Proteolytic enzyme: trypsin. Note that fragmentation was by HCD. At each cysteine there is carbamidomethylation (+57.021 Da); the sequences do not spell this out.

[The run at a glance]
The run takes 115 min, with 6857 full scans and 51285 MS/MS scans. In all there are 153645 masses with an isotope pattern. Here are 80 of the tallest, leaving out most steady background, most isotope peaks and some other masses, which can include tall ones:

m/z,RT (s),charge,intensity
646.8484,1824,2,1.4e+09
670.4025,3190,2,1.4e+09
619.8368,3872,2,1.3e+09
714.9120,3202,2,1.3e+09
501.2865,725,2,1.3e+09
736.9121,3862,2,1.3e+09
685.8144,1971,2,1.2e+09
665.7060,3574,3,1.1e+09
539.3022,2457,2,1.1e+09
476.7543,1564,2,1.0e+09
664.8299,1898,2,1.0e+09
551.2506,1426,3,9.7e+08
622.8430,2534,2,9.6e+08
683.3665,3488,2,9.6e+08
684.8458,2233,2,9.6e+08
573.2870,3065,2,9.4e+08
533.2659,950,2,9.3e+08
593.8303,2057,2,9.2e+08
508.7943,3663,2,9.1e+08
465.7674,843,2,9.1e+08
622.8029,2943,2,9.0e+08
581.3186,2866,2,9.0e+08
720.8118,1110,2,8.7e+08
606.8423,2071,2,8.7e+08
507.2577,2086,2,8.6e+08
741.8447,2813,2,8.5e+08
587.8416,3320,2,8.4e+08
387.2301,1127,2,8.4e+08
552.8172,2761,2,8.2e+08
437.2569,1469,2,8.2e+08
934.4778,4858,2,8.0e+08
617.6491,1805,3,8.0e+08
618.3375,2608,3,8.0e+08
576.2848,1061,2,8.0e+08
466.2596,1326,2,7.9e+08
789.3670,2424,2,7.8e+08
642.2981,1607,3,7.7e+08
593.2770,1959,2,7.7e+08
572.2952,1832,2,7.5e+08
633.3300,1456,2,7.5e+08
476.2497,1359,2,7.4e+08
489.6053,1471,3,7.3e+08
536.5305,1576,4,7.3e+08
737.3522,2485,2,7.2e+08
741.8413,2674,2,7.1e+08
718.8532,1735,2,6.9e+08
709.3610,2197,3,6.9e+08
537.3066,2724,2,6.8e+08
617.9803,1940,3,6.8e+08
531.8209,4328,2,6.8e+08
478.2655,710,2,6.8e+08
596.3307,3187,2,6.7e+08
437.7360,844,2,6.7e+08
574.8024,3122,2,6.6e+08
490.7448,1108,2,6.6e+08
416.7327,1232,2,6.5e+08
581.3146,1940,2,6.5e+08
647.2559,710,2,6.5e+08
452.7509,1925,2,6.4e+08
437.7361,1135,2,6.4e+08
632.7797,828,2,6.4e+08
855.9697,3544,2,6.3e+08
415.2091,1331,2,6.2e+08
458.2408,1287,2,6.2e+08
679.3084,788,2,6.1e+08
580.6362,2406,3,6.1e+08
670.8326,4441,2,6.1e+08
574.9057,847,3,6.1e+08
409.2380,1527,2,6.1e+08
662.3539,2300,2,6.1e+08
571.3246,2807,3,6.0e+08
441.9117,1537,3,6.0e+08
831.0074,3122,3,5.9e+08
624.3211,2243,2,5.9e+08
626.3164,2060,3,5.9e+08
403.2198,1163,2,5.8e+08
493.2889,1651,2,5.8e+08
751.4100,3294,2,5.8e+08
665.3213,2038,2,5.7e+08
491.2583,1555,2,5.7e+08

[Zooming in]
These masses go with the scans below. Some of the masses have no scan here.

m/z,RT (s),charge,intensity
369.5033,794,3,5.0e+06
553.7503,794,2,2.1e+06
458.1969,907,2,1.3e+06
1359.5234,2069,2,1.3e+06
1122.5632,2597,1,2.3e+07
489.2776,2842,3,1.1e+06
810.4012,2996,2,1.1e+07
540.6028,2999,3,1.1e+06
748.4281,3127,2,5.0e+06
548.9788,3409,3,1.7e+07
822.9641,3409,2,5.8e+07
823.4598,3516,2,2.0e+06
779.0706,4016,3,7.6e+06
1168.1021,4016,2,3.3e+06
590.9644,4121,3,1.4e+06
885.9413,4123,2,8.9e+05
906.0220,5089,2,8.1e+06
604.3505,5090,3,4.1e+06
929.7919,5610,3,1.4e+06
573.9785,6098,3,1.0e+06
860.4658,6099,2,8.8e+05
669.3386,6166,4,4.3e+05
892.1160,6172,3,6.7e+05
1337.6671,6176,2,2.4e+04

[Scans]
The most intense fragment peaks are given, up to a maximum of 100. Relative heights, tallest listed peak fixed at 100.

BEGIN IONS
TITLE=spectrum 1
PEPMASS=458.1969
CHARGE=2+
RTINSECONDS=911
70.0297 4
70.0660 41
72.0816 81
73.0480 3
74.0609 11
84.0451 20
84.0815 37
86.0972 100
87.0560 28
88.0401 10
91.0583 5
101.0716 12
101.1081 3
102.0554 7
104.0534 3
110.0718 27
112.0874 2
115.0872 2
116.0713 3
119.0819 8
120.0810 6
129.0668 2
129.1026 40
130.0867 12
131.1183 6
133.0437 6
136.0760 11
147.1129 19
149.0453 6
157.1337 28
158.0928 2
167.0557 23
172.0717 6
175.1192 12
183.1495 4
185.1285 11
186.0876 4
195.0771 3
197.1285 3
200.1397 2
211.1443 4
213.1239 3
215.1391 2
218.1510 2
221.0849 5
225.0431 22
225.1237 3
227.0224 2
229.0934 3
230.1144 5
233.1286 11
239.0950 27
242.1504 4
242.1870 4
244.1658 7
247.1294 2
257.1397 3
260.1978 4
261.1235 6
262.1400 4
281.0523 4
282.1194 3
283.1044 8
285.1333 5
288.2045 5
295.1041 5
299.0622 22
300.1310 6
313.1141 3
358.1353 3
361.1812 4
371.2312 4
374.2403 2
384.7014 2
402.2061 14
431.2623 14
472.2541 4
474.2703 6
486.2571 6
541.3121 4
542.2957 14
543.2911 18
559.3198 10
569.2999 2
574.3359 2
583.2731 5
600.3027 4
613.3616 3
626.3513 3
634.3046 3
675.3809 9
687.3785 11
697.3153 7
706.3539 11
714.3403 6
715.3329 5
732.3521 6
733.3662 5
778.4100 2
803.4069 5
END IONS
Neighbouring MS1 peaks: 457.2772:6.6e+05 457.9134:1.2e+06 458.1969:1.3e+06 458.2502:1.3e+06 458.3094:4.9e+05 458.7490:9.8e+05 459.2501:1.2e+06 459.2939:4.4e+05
Peaks accounted for: nothing assigned
Match: not identified

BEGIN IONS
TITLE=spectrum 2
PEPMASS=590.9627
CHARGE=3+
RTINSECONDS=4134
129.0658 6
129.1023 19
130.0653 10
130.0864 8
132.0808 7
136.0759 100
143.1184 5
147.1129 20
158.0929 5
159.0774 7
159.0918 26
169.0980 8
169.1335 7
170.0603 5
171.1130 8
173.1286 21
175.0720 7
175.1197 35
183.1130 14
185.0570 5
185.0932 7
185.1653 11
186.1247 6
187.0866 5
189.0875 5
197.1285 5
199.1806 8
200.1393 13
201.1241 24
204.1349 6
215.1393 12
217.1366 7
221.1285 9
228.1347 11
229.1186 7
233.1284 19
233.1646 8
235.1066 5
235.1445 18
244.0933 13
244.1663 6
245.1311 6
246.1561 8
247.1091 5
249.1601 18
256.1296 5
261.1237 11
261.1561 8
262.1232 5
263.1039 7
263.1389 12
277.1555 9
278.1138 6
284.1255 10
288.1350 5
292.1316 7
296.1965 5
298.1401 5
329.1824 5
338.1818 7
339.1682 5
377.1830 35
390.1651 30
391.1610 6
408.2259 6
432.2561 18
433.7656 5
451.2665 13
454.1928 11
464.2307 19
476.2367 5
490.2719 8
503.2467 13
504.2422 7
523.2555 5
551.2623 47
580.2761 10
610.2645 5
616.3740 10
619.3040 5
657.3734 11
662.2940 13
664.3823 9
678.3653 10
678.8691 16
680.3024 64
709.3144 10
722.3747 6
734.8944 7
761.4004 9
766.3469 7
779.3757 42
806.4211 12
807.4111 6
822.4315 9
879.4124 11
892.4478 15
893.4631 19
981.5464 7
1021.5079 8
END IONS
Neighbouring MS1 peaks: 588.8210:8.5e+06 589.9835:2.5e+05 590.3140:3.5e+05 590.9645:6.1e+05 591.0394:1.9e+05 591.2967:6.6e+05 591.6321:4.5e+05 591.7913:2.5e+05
Peaks accounted for: {"175.1197": "y1", "246.1561": "y2", "464.2307": "y4", "551.2623": "y5", "680.3024": "y6", "779.3757": "y7", "892.4478": "y8", "1021.5079": "y9", "263.1389": "b2", "377.1830": "b3", "490.2719": "b4", "879.4124": "b7", "158.0929": "y1-NH3", "662.2940": "y6-H2O", "245.1311": "b2-H2O", "235.1445": "a2", "390.1651": "internal-PYE", "136.0759": "Y immonium"}
Match: VYNIPYEIVESSMAR
Probability correct: 99%

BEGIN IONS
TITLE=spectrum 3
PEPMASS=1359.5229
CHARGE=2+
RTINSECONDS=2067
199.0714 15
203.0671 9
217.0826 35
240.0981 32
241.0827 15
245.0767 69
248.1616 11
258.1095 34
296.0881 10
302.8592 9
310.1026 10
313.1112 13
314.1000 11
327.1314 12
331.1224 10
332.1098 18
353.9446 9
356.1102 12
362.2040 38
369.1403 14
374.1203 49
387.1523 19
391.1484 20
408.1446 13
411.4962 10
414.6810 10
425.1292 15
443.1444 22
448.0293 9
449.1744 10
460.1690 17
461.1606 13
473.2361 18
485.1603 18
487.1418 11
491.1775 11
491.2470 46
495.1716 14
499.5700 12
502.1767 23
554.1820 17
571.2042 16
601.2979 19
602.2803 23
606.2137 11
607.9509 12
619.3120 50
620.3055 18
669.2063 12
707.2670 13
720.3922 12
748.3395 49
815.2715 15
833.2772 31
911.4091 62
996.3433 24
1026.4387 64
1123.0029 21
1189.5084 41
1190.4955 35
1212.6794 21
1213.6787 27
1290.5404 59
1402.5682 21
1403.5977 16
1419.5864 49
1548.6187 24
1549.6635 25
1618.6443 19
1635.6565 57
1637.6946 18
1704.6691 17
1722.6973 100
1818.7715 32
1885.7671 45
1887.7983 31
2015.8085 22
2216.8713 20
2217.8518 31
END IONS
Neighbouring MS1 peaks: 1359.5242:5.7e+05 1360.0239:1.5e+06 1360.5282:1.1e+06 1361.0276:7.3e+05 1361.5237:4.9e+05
Peaks accounted for: {"248.1616": "y2", "362.2040": "y3", "491.2470": "y4", "619.3120": "y5", "748.3395": "y6", "911.4091": "y7", "1026.4387": "y8", "1189.5084": "y9", "1290.5404": "y10", "1419.5864": "y11", "1548.6187": "y12", "1635.6565": "y13", "1722.6973": "y14", "1885.7671": "y15", "2216.8713": "y18", "245.0767": "b2", "374.1203": "b3", "502.1767": "b4", "833.2772": "b7", "996.3433": "b8", "473.2361": "y4-H2O", "601.2979": "y5-H2O", "602.2803": "y5-NH3", "1402.5682": "y11-NH3", "1618.6443": "y13-NH3", "1704.6691": "y14-H2O", "356.1102": "b3-H2O", "485.1603": "b4-NH3", "571.2042": "b5-H2O", "815.2715": "b7-H2O", "217.0826": "a2", "203.0671": "internal-SD", "240.0981": "internal-EQ-H2O", "258.1095": "internal-EQ", "314.1000": "internal-SDE-H2O", "331.1224": "internal-QSD", "332.1098": "internal-SDE", "369.1403": "internal-EEQ-H2O", "387.1523": "internal-EEQ", "460.1690": "internal-EQSD", "495.1716": "internal-SDEY"}
Match: DEEQSDEYSSEETYDYEQENTK
Probability correct: 99%

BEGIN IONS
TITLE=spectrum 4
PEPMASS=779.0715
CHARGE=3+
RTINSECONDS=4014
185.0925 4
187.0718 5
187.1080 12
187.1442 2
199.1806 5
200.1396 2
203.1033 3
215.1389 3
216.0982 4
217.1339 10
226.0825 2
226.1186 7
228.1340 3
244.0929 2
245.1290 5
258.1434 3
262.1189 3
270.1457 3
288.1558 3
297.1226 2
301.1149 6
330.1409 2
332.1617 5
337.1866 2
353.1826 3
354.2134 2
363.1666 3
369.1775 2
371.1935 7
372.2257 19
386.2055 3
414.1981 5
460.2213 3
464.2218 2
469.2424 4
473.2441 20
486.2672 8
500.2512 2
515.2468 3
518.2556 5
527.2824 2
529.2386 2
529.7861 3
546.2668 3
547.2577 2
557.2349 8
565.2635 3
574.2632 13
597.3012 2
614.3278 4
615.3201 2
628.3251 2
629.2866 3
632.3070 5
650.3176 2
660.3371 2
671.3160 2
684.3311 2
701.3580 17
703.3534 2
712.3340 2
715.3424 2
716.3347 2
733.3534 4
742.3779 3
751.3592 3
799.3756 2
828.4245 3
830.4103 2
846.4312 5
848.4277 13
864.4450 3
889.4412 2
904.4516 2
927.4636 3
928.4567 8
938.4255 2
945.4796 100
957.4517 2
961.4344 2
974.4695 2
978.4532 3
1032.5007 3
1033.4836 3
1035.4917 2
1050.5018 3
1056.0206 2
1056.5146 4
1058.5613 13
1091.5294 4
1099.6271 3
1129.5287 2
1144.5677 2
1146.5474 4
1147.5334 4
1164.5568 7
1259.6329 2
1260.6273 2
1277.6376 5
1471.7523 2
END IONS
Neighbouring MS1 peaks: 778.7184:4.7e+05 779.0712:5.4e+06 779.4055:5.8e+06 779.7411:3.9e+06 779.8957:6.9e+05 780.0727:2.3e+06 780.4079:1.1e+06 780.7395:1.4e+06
Peaks accounted for: {"372.2257": "y3", "486.2672": "y4", "614.3278": "y5", "701.3580": "y6", "848.4277": "y7", "945.4796": "y8", "473.2441": "y8²⁺", "1058.5613": "y9", "529.7861": "y9²⁺", "1471.7523": "y13", "187.1080": "b2", "288.1558": "b3", "650.3176": "b6", "751.3592": "b7", "864.4450": "b8", "1050.5018": "b10", "1164.5568": "b11", "1277.6376": "b12", "258.1434": "y2-NH3", "354.2134": "y3-H2O", "469.2424": "y4-NH3", "597.3012": "y5-NH3", "684.3311": "y6-NH3", "830.4103": "y7-H2O", "927.4636": "y8-H2O", "928.4567": "y8-NH3", "270.1457": "b3-H2O", "371.1935": "b4-H2O", "518.2556": "b5-H2O", "632.3070": "b6-H2O", "733.3534": "b7-H2O", "846.4312": "b8-H2O", "904.4516": "b9-NH3", "1032.5007": "b10-H2O", "1033.4836": "b10-NH3", "1146.5474": "b11-H2O", "1147.5334": "b11-NH3", "1259.6329": "b12-H2O", "185.0925": "internal-TT-H2O", "187.0718": "internal-GE", "187.1442": "internal-TL-CO", "200.1396": "internal-NI-CO", "203.1033": "internal-TT", "215.1389": "internal-TL", "216.0982": "internal-NT", "217.1339": "internal-PF-CO", "226.0825": "internal-EN-H2O", "226.1186": "internal-PQ", "228.1340": "internal-NI", "244.0929": "internal-EN", "245.1290": "internal-PF", "262.1189": "internal-FN", "301.1149": "internal-GEN", "330.1409": "internal-SQN", "332.1617": "internal-PFS", "363.1666": "internal-TFN", "386.2055": "internal-NTLG", "414.1981": "internal-LGEN", "460.2213": "internal-PFSQ", "574.2632": "internal-PFSQN", "671.3160": "internal-PFSQNP", "1260.6273": "b12-H2O 13C"}
Match: SVTTFNTLGENILPFSQNPQK
Probability correct: 99%

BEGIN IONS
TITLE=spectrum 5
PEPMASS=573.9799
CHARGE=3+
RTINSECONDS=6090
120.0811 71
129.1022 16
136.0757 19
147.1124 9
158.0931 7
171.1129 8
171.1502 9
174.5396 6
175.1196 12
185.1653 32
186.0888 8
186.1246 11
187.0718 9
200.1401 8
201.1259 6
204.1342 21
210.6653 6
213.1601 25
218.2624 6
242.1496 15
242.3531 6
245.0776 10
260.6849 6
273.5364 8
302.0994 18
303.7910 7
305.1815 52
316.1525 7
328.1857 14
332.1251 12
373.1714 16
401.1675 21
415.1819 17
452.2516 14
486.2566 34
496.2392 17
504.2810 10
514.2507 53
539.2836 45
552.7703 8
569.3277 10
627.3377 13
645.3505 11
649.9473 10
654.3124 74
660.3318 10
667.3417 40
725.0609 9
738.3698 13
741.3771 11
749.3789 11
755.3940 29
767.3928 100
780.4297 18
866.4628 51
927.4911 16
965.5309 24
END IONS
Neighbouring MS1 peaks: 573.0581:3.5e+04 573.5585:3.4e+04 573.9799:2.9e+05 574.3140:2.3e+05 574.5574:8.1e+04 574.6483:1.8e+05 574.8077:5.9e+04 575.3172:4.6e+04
Peaks accounted for: {"147.1124": "y1", "204.1342": "y2", "305.1815": "y3", "452.2516": "y4", "539.2836": "y5", "654.3124": "y6", "767.3928": "y7", "866.4628": "y8", "965.5309": "y9", "171.1129": "b2", "415.1819": "b4", "514.2507": "b5", "627.3377": "b6", "755.3940": "b7", "129.1022": "y1-H2O", "186.1246": "y2-H2O", "749.3789": "y7-H2O", "496.2392": "b5-H2O", "738.3698": "b7-NH3", "486.2566": "a5", "185.1653": "internal-VL-CO", "187.0718": "internal-GE", "213.1601": "internal-VL", "242.1496": "internal-LQ", "245.0776": "internal-ED", "302.0994": "internal-GED", "316.1525": "internal-IDS", "328.1857": "internal-DVL", "401.1675": "internal-GEDV", "120.0811": "F immonium"}
Match: IGEDVLQVVIDSFTGK
Probability correct: 99%

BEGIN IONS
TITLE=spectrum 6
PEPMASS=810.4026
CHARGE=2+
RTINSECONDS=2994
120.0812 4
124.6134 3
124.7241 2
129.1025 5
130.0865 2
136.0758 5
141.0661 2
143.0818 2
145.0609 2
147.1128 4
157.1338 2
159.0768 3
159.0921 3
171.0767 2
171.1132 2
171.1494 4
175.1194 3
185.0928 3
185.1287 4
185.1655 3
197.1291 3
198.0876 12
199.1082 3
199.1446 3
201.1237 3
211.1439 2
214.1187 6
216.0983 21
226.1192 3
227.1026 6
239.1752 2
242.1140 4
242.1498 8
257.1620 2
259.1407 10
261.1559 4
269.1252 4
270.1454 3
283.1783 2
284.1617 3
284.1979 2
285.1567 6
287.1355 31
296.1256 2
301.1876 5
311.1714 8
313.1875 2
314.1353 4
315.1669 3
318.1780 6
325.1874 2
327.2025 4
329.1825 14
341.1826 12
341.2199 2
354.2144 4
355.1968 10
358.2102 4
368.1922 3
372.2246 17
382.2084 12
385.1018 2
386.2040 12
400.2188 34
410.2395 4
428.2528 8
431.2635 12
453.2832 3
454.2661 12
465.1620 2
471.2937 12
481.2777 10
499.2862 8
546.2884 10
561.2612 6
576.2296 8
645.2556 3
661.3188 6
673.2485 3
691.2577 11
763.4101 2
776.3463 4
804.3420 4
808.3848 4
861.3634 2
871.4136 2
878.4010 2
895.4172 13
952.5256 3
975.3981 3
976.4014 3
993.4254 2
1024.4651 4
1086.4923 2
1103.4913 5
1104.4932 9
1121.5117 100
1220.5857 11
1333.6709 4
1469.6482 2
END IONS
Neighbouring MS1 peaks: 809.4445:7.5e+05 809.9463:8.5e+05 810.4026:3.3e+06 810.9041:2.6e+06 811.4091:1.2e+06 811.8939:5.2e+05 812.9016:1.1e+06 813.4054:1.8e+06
Peaks accounted for: {"147.1128": "y1", "261.1559": "y2", "318.1780": "y3", "431.2635": "y4", "546.2884": "y5", "661.3188": "y6", "808.3848": "y7", "895.4172": "y8", "1024.4651": "y9", "1121.5117": "y10", "561.2612": "y10²⁺", "1220.5857": "y11", "1333.6709": "y12", "159.0768": "b2", "216.0983": "b3", "287.1355": "b4", "400.2188": "b5", "499.2862": "b6", "129.1025": "y1-H2O", "130.0865": "y1-NH3", "1103.4913": "y10-H2O", "1104.4932": "y10-NH3", "141.0661": "b2-H2O", "198.0876": "b3-H2O", "269.1252": "b4-H2O", "382.2084": "b5-H2O", "481.2777": "b6-H2O", "259.1407": "a4", "372.2246": "a5", "471.2937": "a6", "145.0609": "internal-SG", "157.1338": "internal-AL-CO", "171.1132": "internal-LG", "185.1287": "internal-AL", "197.1291": "internal-VP", "199.1082": "internal-PE-CO", "227.1026": "internal-PE", "242.1498": "internal-GAL", "284.1979": "internal-ALV", "285.1567": "internal-LGN", "296.1256": "internal-PES-H2O", "314.1353": "internal-PES", "329.1825": "internal-SGAL", "341.2199": "internal-GALV", "465.1620": "internal-SFDD", "576.2296": "internal-PESFD", "691.2577": "internal-PESFDD", "120.0812": "F immonium"}
Match: ASGALVPESFDDLGNK
Probability correct: 99%

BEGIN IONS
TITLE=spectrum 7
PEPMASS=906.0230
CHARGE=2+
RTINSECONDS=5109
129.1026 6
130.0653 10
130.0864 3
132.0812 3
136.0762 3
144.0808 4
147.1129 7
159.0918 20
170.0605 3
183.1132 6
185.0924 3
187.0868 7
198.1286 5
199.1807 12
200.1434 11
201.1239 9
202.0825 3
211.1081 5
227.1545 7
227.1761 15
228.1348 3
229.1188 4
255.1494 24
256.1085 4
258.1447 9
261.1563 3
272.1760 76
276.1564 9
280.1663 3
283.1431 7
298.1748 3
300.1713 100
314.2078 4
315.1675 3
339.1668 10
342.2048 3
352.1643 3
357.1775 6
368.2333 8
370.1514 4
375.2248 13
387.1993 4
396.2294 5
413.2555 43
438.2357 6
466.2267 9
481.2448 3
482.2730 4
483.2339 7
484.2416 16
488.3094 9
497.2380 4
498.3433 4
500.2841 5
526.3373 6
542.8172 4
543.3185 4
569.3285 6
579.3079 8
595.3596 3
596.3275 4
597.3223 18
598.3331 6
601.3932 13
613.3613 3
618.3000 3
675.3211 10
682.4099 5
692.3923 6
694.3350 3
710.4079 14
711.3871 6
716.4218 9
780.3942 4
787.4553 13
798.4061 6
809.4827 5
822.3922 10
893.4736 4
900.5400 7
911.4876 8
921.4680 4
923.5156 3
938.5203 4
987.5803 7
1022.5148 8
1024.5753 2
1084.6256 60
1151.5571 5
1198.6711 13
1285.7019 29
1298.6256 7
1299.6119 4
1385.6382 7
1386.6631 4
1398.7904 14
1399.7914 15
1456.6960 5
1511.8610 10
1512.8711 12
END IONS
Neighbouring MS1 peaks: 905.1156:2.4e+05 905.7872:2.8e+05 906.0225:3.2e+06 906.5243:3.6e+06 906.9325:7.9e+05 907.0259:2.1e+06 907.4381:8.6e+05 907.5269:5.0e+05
Peaks accounted for: {"147.1129": "y1", "276.1564": "y2", "375.2248": "y3", "488.3094": "y4", "601.3932": "y5", "716.4218": "y6", "787.4553": "y7", "900.5400": "y8", "987.5803": "y9", "1084.6256": "y10", "542.8172": "y10²⁺", "1198.6711": "y11", "1285.7019": "y12", "1398.7904": "y13", "1511.8610": "y14", "300.1713": "b2", "413.2555": "b3", "526.3373": "b4", "1024.5753": "b9", "129.1026": "y1-H2O", "130.0864": "y1-NH3", "258.1447": "y2-H2O", "595.3596": "b5-H2O", "272.1760": "a2", "498.3433": "a4", "183.1132": "internal-LS-H2O", "185.0924": "internal-PS", "199.1807": "internal-LL-CO", "201.1239": "internal-LS", "202.0825": "internal-SN", "227.1761": "internal-LL", "229.1188": "internal-DL", "280.1663": "internal-PSL-H2O", "298.1748": "internal-PSL", "314.2078": "internal-LLS", "315.1675": "internal-LSN", "342.2048": "internal-DLI", "484.2416": "internal-PSLAD", "597.3223": "internal-PSLADL", "159.0918": "W immonium", "543.3185": "y10²⁺ 13C", "1399.7914": "y13 13C", "1512.8711": "y14 13C"}
Match: WLLLSNPSLADLIVEK
Probability correct: 99%

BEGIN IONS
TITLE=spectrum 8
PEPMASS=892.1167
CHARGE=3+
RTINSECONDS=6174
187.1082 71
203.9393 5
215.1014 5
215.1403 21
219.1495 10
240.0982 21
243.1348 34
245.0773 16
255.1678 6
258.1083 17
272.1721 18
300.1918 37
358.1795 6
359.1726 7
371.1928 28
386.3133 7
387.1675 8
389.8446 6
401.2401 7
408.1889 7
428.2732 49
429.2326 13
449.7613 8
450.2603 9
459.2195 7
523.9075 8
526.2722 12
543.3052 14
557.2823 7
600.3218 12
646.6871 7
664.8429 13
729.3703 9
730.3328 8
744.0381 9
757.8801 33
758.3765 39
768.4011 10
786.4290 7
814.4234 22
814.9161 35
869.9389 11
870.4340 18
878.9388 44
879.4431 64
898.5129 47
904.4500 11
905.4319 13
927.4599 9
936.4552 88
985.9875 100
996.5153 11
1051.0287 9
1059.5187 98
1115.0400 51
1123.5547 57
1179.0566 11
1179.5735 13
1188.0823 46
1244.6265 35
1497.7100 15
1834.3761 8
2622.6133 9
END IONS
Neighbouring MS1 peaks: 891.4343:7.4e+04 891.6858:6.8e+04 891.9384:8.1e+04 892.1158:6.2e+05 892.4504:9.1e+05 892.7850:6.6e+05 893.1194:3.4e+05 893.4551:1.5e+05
Peaks accounted for: {"272.1721": "y2", "428.2732": "y3", "543.3052": "y4", "898.5129": "y7", "449.7613": "y7²⁺", "600.3218": "y10²⁺", "664.8429": "y11²⁺", "729.3703": "y12²⁺", "757.8801": "y13²⁺", "814.4234": "y14²⁺", "878.9388": "y15²⁺", "936.4552": "y16²⁺", "985.9875": "y17²⁺", "1059.5187": "y18²⁺", "1123.5547": "y19²⁺", "1188.0823": "y20²⁺", "1244.6265": "y21²⁺", "187.1082": "b2", "300.1918": "b3", "429.2326": "b4", "557.2823": "b5", "526.2722": "y4-NH3", "768.4011": "y6-NH3", "996.5153": "y8-NH3", "1497.7100": "y13-NH3", "869.9389": "y15-H2O²⁺", "870.4340": "y15-NH3²⁺", "927.4599": "y16-H2O²⁺", "1051.0287": "y18-NH3²⁺", "1115.0400": "y19-NH3²⁺", "1179.0566": "y20-H2O²⁺", "1179.5735": "y20-NH3²⁺", "401.2401": "a4", "215.1014": "internal-VD", "215.1403": "internal-LE-CO", "240.0982": "internal-EQ-H2O", "243.1348": "internal-LE", "245.0773": "internal-DE", "258.1083": "internal-EQ", "371.1928": "internal-LEQ", "450.2603": "y7²⁺ 13C", "758.3765": "y13²⁺ 13C", "879.4431": "y15²⁺ 13C"}
Match: SVLEQFVDEIGEESVDLIEDRPR
Probability correct: 99%

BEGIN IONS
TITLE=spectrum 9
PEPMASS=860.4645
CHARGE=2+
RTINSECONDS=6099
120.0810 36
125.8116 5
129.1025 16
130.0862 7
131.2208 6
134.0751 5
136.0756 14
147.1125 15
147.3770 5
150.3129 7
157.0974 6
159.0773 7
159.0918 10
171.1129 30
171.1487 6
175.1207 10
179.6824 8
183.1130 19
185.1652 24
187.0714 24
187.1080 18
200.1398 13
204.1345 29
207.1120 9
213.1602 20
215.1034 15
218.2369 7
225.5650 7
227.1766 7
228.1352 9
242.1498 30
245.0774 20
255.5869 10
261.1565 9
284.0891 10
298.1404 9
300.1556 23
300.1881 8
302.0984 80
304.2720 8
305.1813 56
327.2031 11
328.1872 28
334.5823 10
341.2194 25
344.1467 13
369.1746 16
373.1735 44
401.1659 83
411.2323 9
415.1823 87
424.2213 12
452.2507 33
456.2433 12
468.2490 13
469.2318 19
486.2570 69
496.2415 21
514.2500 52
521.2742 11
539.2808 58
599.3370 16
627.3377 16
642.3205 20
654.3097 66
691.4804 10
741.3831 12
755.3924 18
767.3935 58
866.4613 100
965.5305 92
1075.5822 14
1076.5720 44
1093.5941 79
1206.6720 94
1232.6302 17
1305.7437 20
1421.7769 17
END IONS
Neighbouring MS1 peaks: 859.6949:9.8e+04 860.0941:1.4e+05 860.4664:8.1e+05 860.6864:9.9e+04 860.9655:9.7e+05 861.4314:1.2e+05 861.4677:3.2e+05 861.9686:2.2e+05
Same neutral mass as scan 5, at another charge and at about the same time. Recurring here: that scan's y2, y3, y4, y5, y6, y7, y8 and y9.
Peaks accounted for: {"147.1125": "y1", "204.1345": "y2", "305.1813": "y3", "452.2507": "y4", "539.2808": "y5", "654.3097": "y6", "767.3935": "y7", "866.4613": "y8", "965.5305": "y9", "1093.5941": "y10", "1206.6720": "y11", "1305.7437": "y12", "171.1129": "b2", "300.1556": "b3", "415.1823": "b4", "514.2500": "b5", "627.3377": "b6", "755.3924": "b7", "129.1025": "y1-H2O", "130.0862": "y1-NH3", "187.1080": "y2-NH3", "521.2742": "y5-H2O", "1075.5822": "y10-H2O", "1076.5720": "y10-NH3", "496.2415": "b5-H2O", "486.2570": "a5", "599.3370": "a6", "159.0773": "internal-TG", "185.1652": "internal-VL-CO", "187.0714": "internal-GE", "200.1398": "internal-QV-CO", "213.1602": "internal-VL", "215.1034": "internal-DV", "228.1352": "internal-QV", "242.1498": "internal-LQ", "245.0774": "internal-ED", "284.0891": "internal-GED-H2O", "302.0984": "internal-GED", "327.2031": "internal-QVV", "328.1872": "internal-DVL", "341.2194": "internal-VLQ", "344.1467": "internal-EDV", "401.1659": "internal-GEDV", "456.2433": "internal-DVLQ", "120.0810": "F immonium"}
Match: IGEDVLQVVIDSFTGK
Probability correct: 99%

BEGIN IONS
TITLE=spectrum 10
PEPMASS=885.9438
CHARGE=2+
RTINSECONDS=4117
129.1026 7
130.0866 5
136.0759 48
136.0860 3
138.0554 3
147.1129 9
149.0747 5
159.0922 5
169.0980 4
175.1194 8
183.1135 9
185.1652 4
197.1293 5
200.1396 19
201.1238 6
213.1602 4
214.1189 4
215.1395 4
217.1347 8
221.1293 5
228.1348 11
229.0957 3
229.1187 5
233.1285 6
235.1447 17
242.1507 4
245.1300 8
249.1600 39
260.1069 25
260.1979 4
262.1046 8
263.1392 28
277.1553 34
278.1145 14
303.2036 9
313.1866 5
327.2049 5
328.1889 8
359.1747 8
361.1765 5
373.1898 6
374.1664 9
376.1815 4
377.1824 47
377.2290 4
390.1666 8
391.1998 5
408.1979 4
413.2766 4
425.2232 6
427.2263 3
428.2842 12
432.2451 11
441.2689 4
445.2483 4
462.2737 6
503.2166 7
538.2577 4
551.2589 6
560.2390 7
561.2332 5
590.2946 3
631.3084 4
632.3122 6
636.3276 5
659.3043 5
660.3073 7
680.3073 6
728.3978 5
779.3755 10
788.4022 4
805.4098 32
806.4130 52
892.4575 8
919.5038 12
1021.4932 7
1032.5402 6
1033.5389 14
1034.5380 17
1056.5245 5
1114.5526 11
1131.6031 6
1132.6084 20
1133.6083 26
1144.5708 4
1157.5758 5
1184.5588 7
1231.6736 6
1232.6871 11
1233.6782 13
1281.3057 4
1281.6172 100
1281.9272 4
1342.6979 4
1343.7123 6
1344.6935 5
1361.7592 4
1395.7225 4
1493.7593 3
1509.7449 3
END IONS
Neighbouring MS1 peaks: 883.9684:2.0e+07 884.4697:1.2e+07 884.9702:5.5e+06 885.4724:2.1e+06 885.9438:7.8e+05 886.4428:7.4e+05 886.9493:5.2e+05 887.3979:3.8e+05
The same neutral mass as scan 2, at another charge and at about the same time. Shared peaks include scan 2's b2, b3, y1, y5, y6, y7, y8 and y9.
Peaks accounted for: {"175.1194": "y1", "551.2589": "y5", "680.3073": "y6", "779.3755": "y7", "892.4575": "y8", "1021.4932": "y9", "1184.5588": "y10", "1281.6172": "y11", "263.1392": "b2", "377.1824": "b3", "632.3122": "y11-H2O²⁺", "245.1300": "b2-H2O", "359.1747": "b3-H2O", "235.1447": "a2", "390.1666": "internal-PYE", "391.1998": "internal-YNI", "136.0759": "Y immonium"}
Match: VYNIPYEIVESSMAR
Probability correct: 99%

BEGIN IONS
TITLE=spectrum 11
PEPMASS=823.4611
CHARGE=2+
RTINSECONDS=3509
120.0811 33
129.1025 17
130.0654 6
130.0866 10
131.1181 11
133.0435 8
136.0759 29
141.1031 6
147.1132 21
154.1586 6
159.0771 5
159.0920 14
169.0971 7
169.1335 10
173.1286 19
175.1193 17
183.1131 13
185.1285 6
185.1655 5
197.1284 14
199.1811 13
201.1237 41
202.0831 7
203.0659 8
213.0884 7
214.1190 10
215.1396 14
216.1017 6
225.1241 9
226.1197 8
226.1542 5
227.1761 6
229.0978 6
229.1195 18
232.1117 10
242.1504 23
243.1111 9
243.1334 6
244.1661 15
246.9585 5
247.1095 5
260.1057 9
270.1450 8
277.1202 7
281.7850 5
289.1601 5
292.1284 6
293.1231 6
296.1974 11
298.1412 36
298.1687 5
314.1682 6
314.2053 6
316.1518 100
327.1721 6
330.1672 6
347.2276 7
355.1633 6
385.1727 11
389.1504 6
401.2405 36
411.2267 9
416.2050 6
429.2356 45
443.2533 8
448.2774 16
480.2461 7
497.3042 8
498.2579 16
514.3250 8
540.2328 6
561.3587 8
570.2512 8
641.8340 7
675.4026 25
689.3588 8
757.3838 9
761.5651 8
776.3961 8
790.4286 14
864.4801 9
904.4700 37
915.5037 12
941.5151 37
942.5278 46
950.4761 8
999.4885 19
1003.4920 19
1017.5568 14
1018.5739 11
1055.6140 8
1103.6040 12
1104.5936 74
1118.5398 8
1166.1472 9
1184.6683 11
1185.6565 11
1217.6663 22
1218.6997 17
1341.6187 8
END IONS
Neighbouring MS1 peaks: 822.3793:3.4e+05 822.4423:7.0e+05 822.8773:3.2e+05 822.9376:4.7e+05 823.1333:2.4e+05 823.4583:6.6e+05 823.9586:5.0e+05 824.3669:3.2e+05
Peaks accounted for: {"147.1132": "y1", "347.2276": "y3", "448.2774": "y4", "561.3587": "y5", "675.4026": "y6", "790.4286": "y7", "904.4700": "y8", "1017.5568": "y9", "1104.5936": "y10", "1217.6663": "y11", "201.1237": "b2", "316.1518": "b3", "429.2356": "b4", "129.1025": "y1-H2O", "130.0866": "y1-NH3", "183.1131": "b2-H2O", "298.1412": "b3-H2O", "411.2267": "b4-H2O", "173.1286": "a2", "401.2405": "a4", "296.1974": "internal-LIS-H2O", "314.2053": "internal-LIS"}
Match: ISDLISINN(+0.98)NLTSIK
Probability correct: 85%
Alternative assignments: anything else (15%)

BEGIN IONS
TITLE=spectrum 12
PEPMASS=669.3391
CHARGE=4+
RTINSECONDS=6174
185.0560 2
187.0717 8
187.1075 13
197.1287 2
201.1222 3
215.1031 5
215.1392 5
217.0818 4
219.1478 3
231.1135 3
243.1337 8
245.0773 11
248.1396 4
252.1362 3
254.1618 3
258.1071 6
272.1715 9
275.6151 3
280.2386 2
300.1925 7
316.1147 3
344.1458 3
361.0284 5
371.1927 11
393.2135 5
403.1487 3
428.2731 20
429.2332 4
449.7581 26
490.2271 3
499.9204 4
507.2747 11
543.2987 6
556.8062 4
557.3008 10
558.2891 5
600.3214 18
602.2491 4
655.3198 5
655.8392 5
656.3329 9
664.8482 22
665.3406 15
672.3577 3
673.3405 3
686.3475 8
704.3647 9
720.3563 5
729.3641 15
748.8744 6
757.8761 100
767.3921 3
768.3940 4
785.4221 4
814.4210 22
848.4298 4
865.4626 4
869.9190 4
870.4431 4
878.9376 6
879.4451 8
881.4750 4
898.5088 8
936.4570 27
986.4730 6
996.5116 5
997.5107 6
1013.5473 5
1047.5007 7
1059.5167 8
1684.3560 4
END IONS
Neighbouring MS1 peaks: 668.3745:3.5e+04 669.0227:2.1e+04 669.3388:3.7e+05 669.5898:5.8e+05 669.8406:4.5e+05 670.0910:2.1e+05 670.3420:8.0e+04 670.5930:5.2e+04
The same neutral mass as scan 8, in a different charge state and at about the same time. Shared peaks include that scan's y10²⁺, y11²⁺, y12²⁺, y13²⁺, y14²⁺, y15²⁺, y16²⁺ and y18²⁺.
Peaks accounted for: {"272.1715": "y2", "428.2731": "y3", "543.2987": "y4", "785.4221": "y6", "393.2135": "y6²⁺", "898.5088": "y7", "449.7581": "y7²⁺", "1013.5473": "y8", "507.2747": "y8²⁺", "556.8062": "y9²⁺", "600.3214": "y10²⁺", "664.8482": "y11²⁺", "729.3641": "y12²⁺", "757.8761": "y13²⁺", "814.4210": "y14²⁺", "878.9376": "y15²⁺", "936.4570": "y16²⁺", "1059.5167": "y18²⁺", "187.1075": "b2", "300.1925": "b3", "429.2332": "b4", "704.3647": "b6", "1047.5007": "b9", "254.1618": "y2-H2O", "655.3198": "y5-NH3", "768.3940": "y6-NH3", "881.4750": "y7-NH3", "996.5116": "y8-NH3", "655.8392": "y11-H2O²⁺", "656.3329": "y11-NH3²⁺", "720.3563": "y12-H2O²⁺", "748.8744": "y13-H2O²⁺", "686.3475": "b6-H2O", "187.0717": "internal-GE", "215.1031": "internal-VD", "215.1392": "internal-LE-CO", "217.0818": "internal-ES", "243.1337": "internal-LE", "245.0773": "internal-DE", "258.1071": "internal-EQ", "316.1147": "internal-GEE", "344.1458": "internal-VDE", "371.1927": "internal-LEQ", "403.1487": "internal-GEES", "490.2271": "internal-QFVD", "879.4451": "y15²⁺ 13C", "997.5107": "y8-NH3 13C"}
Match: SVLEQFVDEIGEESVDLIEDRPR
Probability correct: 99%

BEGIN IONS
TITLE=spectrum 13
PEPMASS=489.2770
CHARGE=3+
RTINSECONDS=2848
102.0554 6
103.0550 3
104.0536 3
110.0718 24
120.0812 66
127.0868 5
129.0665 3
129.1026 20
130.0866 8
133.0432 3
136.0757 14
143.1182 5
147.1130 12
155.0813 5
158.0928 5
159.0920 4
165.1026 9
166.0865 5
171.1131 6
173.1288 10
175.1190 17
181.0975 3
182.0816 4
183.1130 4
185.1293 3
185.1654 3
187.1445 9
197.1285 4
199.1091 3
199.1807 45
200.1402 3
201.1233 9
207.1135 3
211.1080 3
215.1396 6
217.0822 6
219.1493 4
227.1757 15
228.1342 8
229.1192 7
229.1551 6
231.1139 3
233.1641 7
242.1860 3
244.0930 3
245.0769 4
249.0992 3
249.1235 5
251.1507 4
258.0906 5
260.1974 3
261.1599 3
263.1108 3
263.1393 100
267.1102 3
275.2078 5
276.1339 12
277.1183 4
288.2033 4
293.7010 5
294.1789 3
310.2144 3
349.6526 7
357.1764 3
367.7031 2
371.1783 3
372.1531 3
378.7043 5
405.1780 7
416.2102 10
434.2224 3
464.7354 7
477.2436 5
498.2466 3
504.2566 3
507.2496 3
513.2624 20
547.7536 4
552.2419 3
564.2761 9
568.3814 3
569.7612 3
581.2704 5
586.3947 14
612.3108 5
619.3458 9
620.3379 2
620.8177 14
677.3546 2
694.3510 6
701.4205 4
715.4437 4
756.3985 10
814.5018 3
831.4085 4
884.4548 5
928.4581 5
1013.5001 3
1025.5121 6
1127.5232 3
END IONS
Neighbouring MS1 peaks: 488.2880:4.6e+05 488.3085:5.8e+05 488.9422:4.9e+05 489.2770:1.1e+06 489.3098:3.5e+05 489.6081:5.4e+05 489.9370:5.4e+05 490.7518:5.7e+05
Peaks accounted for: {"175.1190": "y1", "181.0975": "y3²⁺", "581.2704": "y5", "694.3510": "y6", "831.4085": "y7", "416.2102": "y7²⁺", "928.4581": "y8", "464.7354": "y8²⁺", "1025.5121": "y9", "513.2624": "y9²⁺", "620.3379": "y11²⁺", "227.1757": "b2", "158.0928": "y1-NH3", "504.2566": "y9-H2O²⁺", "310.2144": "b3-H2O", "199.1807": "a2", "102.0554": "E immonium", "110.0718": "H immonium", "136.0757": "Y immonium"}
Match: ILTIPPHLGYGER
Probability correct: 99%

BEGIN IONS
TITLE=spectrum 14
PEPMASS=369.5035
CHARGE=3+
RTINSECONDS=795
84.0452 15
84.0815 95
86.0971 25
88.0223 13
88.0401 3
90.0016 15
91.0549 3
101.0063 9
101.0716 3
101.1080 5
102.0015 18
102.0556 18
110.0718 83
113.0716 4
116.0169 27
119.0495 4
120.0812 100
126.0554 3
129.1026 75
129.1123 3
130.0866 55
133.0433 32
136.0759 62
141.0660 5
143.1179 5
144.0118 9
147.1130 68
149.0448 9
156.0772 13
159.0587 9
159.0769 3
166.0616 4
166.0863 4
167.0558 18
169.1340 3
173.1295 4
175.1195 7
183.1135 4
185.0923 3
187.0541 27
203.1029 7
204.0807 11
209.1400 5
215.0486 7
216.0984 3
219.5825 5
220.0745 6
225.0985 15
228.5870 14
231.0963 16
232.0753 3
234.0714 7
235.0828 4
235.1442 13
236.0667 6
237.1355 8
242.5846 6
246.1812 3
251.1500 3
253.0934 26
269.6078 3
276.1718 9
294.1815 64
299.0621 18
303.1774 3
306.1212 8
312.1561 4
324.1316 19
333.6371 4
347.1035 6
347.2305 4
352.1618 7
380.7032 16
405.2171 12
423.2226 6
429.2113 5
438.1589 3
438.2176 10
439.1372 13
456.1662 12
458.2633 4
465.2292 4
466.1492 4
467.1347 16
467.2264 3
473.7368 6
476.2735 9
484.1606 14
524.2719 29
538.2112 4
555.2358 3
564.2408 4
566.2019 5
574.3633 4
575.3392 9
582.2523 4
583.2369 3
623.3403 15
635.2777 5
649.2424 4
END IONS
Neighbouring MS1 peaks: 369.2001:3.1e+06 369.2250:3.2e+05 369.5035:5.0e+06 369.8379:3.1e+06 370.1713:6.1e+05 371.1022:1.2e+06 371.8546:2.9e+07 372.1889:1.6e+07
Peaks accounted for: {"147.1130": "y1", "294.1815": "y2", "423.2226": "y3", "524.2719": "y4", "623.3403": "y5", "380.7032": "y6²⁺", "438.2176": "y7²⁺", "473.7368": "y8²⁺", "232.0753": "b2", "347.1035": "b3", "484.1606": "b4", "242.5846": "b4²⁺", "129.1026": "y1-H2O", "130.0866": "y1-NH3", "276.1718": "y2-H2O", "405.2171": "y3-H2O", "429.2113": "y7-H2O²⁺", "466.1492": "b4-H2O", "333.6371": "b6-H2O²⁺", "133.0433": "a1", "204.0807": "a2", "456.1662": "a4", "324.1316": "internal-ADH", "352.1618": "internal-DHV", "467.2264": "internal-HVTE", "84.0452": "E-H2O immonium", "84.0815": "K-NH3 immonium", "88.0401": "D immonium", "101.1080": "K immonium", "102.0556": "E immonium", "110.0718": "H immonium", "120.0812": "F immonium"}
Match: CADHVTEFK
Probability correct: 99%

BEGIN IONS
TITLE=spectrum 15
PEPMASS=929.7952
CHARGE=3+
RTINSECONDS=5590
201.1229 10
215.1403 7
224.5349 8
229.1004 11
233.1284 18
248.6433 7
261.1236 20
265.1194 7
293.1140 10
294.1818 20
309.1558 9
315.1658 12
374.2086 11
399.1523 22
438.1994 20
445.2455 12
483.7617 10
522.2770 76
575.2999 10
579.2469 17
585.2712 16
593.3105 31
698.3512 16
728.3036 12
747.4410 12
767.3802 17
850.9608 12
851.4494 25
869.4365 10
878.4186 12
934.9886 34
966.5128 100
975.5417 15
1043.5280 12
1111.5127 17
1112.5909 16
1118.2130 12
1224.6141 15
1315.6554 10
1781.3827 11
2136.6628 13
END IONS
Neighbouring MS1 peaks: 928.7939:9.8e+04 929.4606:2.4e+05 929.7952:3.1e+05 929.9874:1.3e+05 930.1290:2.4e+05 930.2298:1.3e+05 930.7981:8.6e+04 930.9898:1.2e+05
Peaks accounted for: nothing assigned
Match: unassigned

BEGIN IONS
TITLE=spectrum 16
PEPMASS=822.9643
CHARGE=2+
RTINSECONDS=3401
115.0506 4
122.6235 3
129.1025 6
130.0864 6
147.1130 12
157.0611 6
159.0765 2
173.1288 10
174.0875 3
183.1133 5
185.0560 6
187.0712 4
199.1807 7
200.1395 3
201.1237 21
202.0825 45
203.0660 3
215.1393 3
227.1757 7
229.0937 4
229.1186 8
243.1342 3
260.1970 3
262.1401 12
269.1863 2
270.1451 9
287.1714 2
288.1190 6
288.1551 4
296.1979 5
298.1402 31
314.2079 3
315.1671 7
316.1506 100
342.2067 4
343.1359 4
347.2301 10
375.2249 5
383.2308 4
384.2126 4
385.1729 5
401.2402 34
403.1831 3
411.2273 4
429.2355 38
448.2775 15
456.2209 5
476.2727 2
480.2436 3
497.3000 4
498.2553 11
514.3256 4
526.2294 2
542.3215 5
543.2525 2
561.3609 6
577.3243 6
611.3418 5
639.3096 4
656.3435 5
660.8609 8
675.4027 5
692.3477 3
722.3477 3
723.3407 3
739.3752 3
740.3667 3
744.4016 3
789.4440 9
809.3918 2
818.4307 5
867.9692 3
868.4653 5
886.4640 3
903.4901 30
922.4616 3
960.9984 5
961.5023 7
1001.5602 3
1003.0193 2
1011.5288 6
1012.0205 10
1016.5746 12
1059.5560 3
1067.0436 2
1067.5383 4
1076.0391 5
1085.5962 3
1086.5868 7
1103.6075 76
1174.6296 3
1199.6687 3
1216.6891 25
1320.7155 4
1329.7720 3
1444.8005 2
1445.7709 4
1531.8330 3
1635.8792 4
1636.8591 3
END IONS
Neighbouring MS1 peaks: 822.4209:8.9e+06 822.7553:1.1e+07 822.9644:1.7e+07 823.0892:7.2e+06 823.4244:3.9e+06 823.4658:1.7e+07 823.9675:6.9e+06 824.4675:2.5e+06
Against scan 11, the neutral mass is about 0.99 Da lighter. Shared peaks include that scan's b2, b3, b4, y1, y3, y4, y5 and y6. Shifted by that mass: scan 11's y7 to 789.4440, y8 to 903.4901, y9 to 1016.5746, y10 to 1103.6075, y11 to 1216.6891.
Peaks accounted for: {"147.1130": "y1", "260.1970": "y2", "347.2301": "y3", "448.2775": "y4", "561.3609": "y5", "675.4027": "y6", "789.4440": "y7", "903.4901": "y8", "1016.5746": "y9", "1103.6075": "y10", "1216.6891": "y11", "1329.7720": "y12", "1444.8005": "y13", "1531.8330": "y14", "201.1237": "b2", "316.1506": "b3", "429.2355": "b4", "542.3215": "b5", "129.1025": "y1-H2O", "130.0864": "y1-NH3", "886.4640": "y8-NH3", "1085.5962": "y10-H2O", "1086.5868": "y10-NH3", "1199.6687": "y11-NH3", "183.1133": "b2-H2O", "298.1402": "b3-H2O", "411.2273": "b4-H2O", "611.3418": "b6-H2O", "1067.5383": "b10-NH3", "173.1288": "a2", "288.1551": "a3", "401.2402": "a4", "514.3256": "a5", "185.0560": "internal-SD-H2O", "199.1807": "internal-LI-CO", "203.0660": "internal-SD", "215.1393": "internal-LT", "227.1757": "internal-LI", "229.0937": "internal-NN", "229.1186": "internal-DL", "296.1979": "internal-LIS-H2O", "314.2079": "internal-LIS", "343.1359": "internal-NNN", "456.2209": "internal-INNN"}
Match: ISDLISINNNLTSIK
Probability correct: 99%
Probable co-eluting peptide: SNIETGEVSLDYRPVIDTTLDK [z=3] - b2 202.0825, y2 262.1401, b3 315.1671, y3 375.2249, y4 476.2727, y6 692.3477, y11 1320.7155

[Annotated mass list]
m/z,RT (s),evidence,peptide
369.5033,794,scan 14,CADHVTEFK
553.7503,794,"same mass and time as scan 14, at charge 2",CADHVTEFK
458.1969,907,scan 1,unknown
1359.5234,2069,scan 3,DEEQSDEYSSEETYDYEQENTK
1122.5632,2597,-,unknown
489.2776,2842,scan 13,ILTIPPHLGYGER
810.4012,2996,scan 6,ASGALVPESFDDLGNK
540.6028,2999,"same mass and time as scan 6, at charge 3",ASGALVPESFDDLGNK
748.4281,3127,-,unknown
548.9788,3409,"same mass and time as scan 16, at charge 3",ISDLISINNNLTSIK
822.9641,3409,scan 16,ISDLISINNNLTSIK
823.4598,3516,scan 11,ISDLISINN(+0.98)NLTSIK
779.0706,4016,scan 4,SVTTFNTLGENILPFSQNPQK
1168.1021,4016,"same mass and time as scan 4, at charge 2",SVTTFNTLGENILPFSQNPQK
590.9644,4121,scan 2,VYNIPYEIVESSMAR
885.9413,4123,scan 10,VYNIPYEIVESSMAR
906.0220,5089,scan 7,WLLLSNPSLADLIVEK
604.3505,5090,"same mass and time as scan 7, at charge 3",WLLLSNPSLADLIVEK
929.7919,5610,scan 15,unknown
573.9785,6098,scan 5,IGEDVLQVVIDSFTGK
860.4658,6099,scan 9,IGEDVLQVVIDSFTGK
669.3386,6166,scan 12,SVLEQFVDEIGEESVDLIEDRPR
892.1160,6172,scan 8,SVLEQFVDEIGEESVDLIEDRPR
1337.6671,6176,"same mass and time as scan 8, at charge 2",SVLEQFVDEIGEESVDLIEDRPR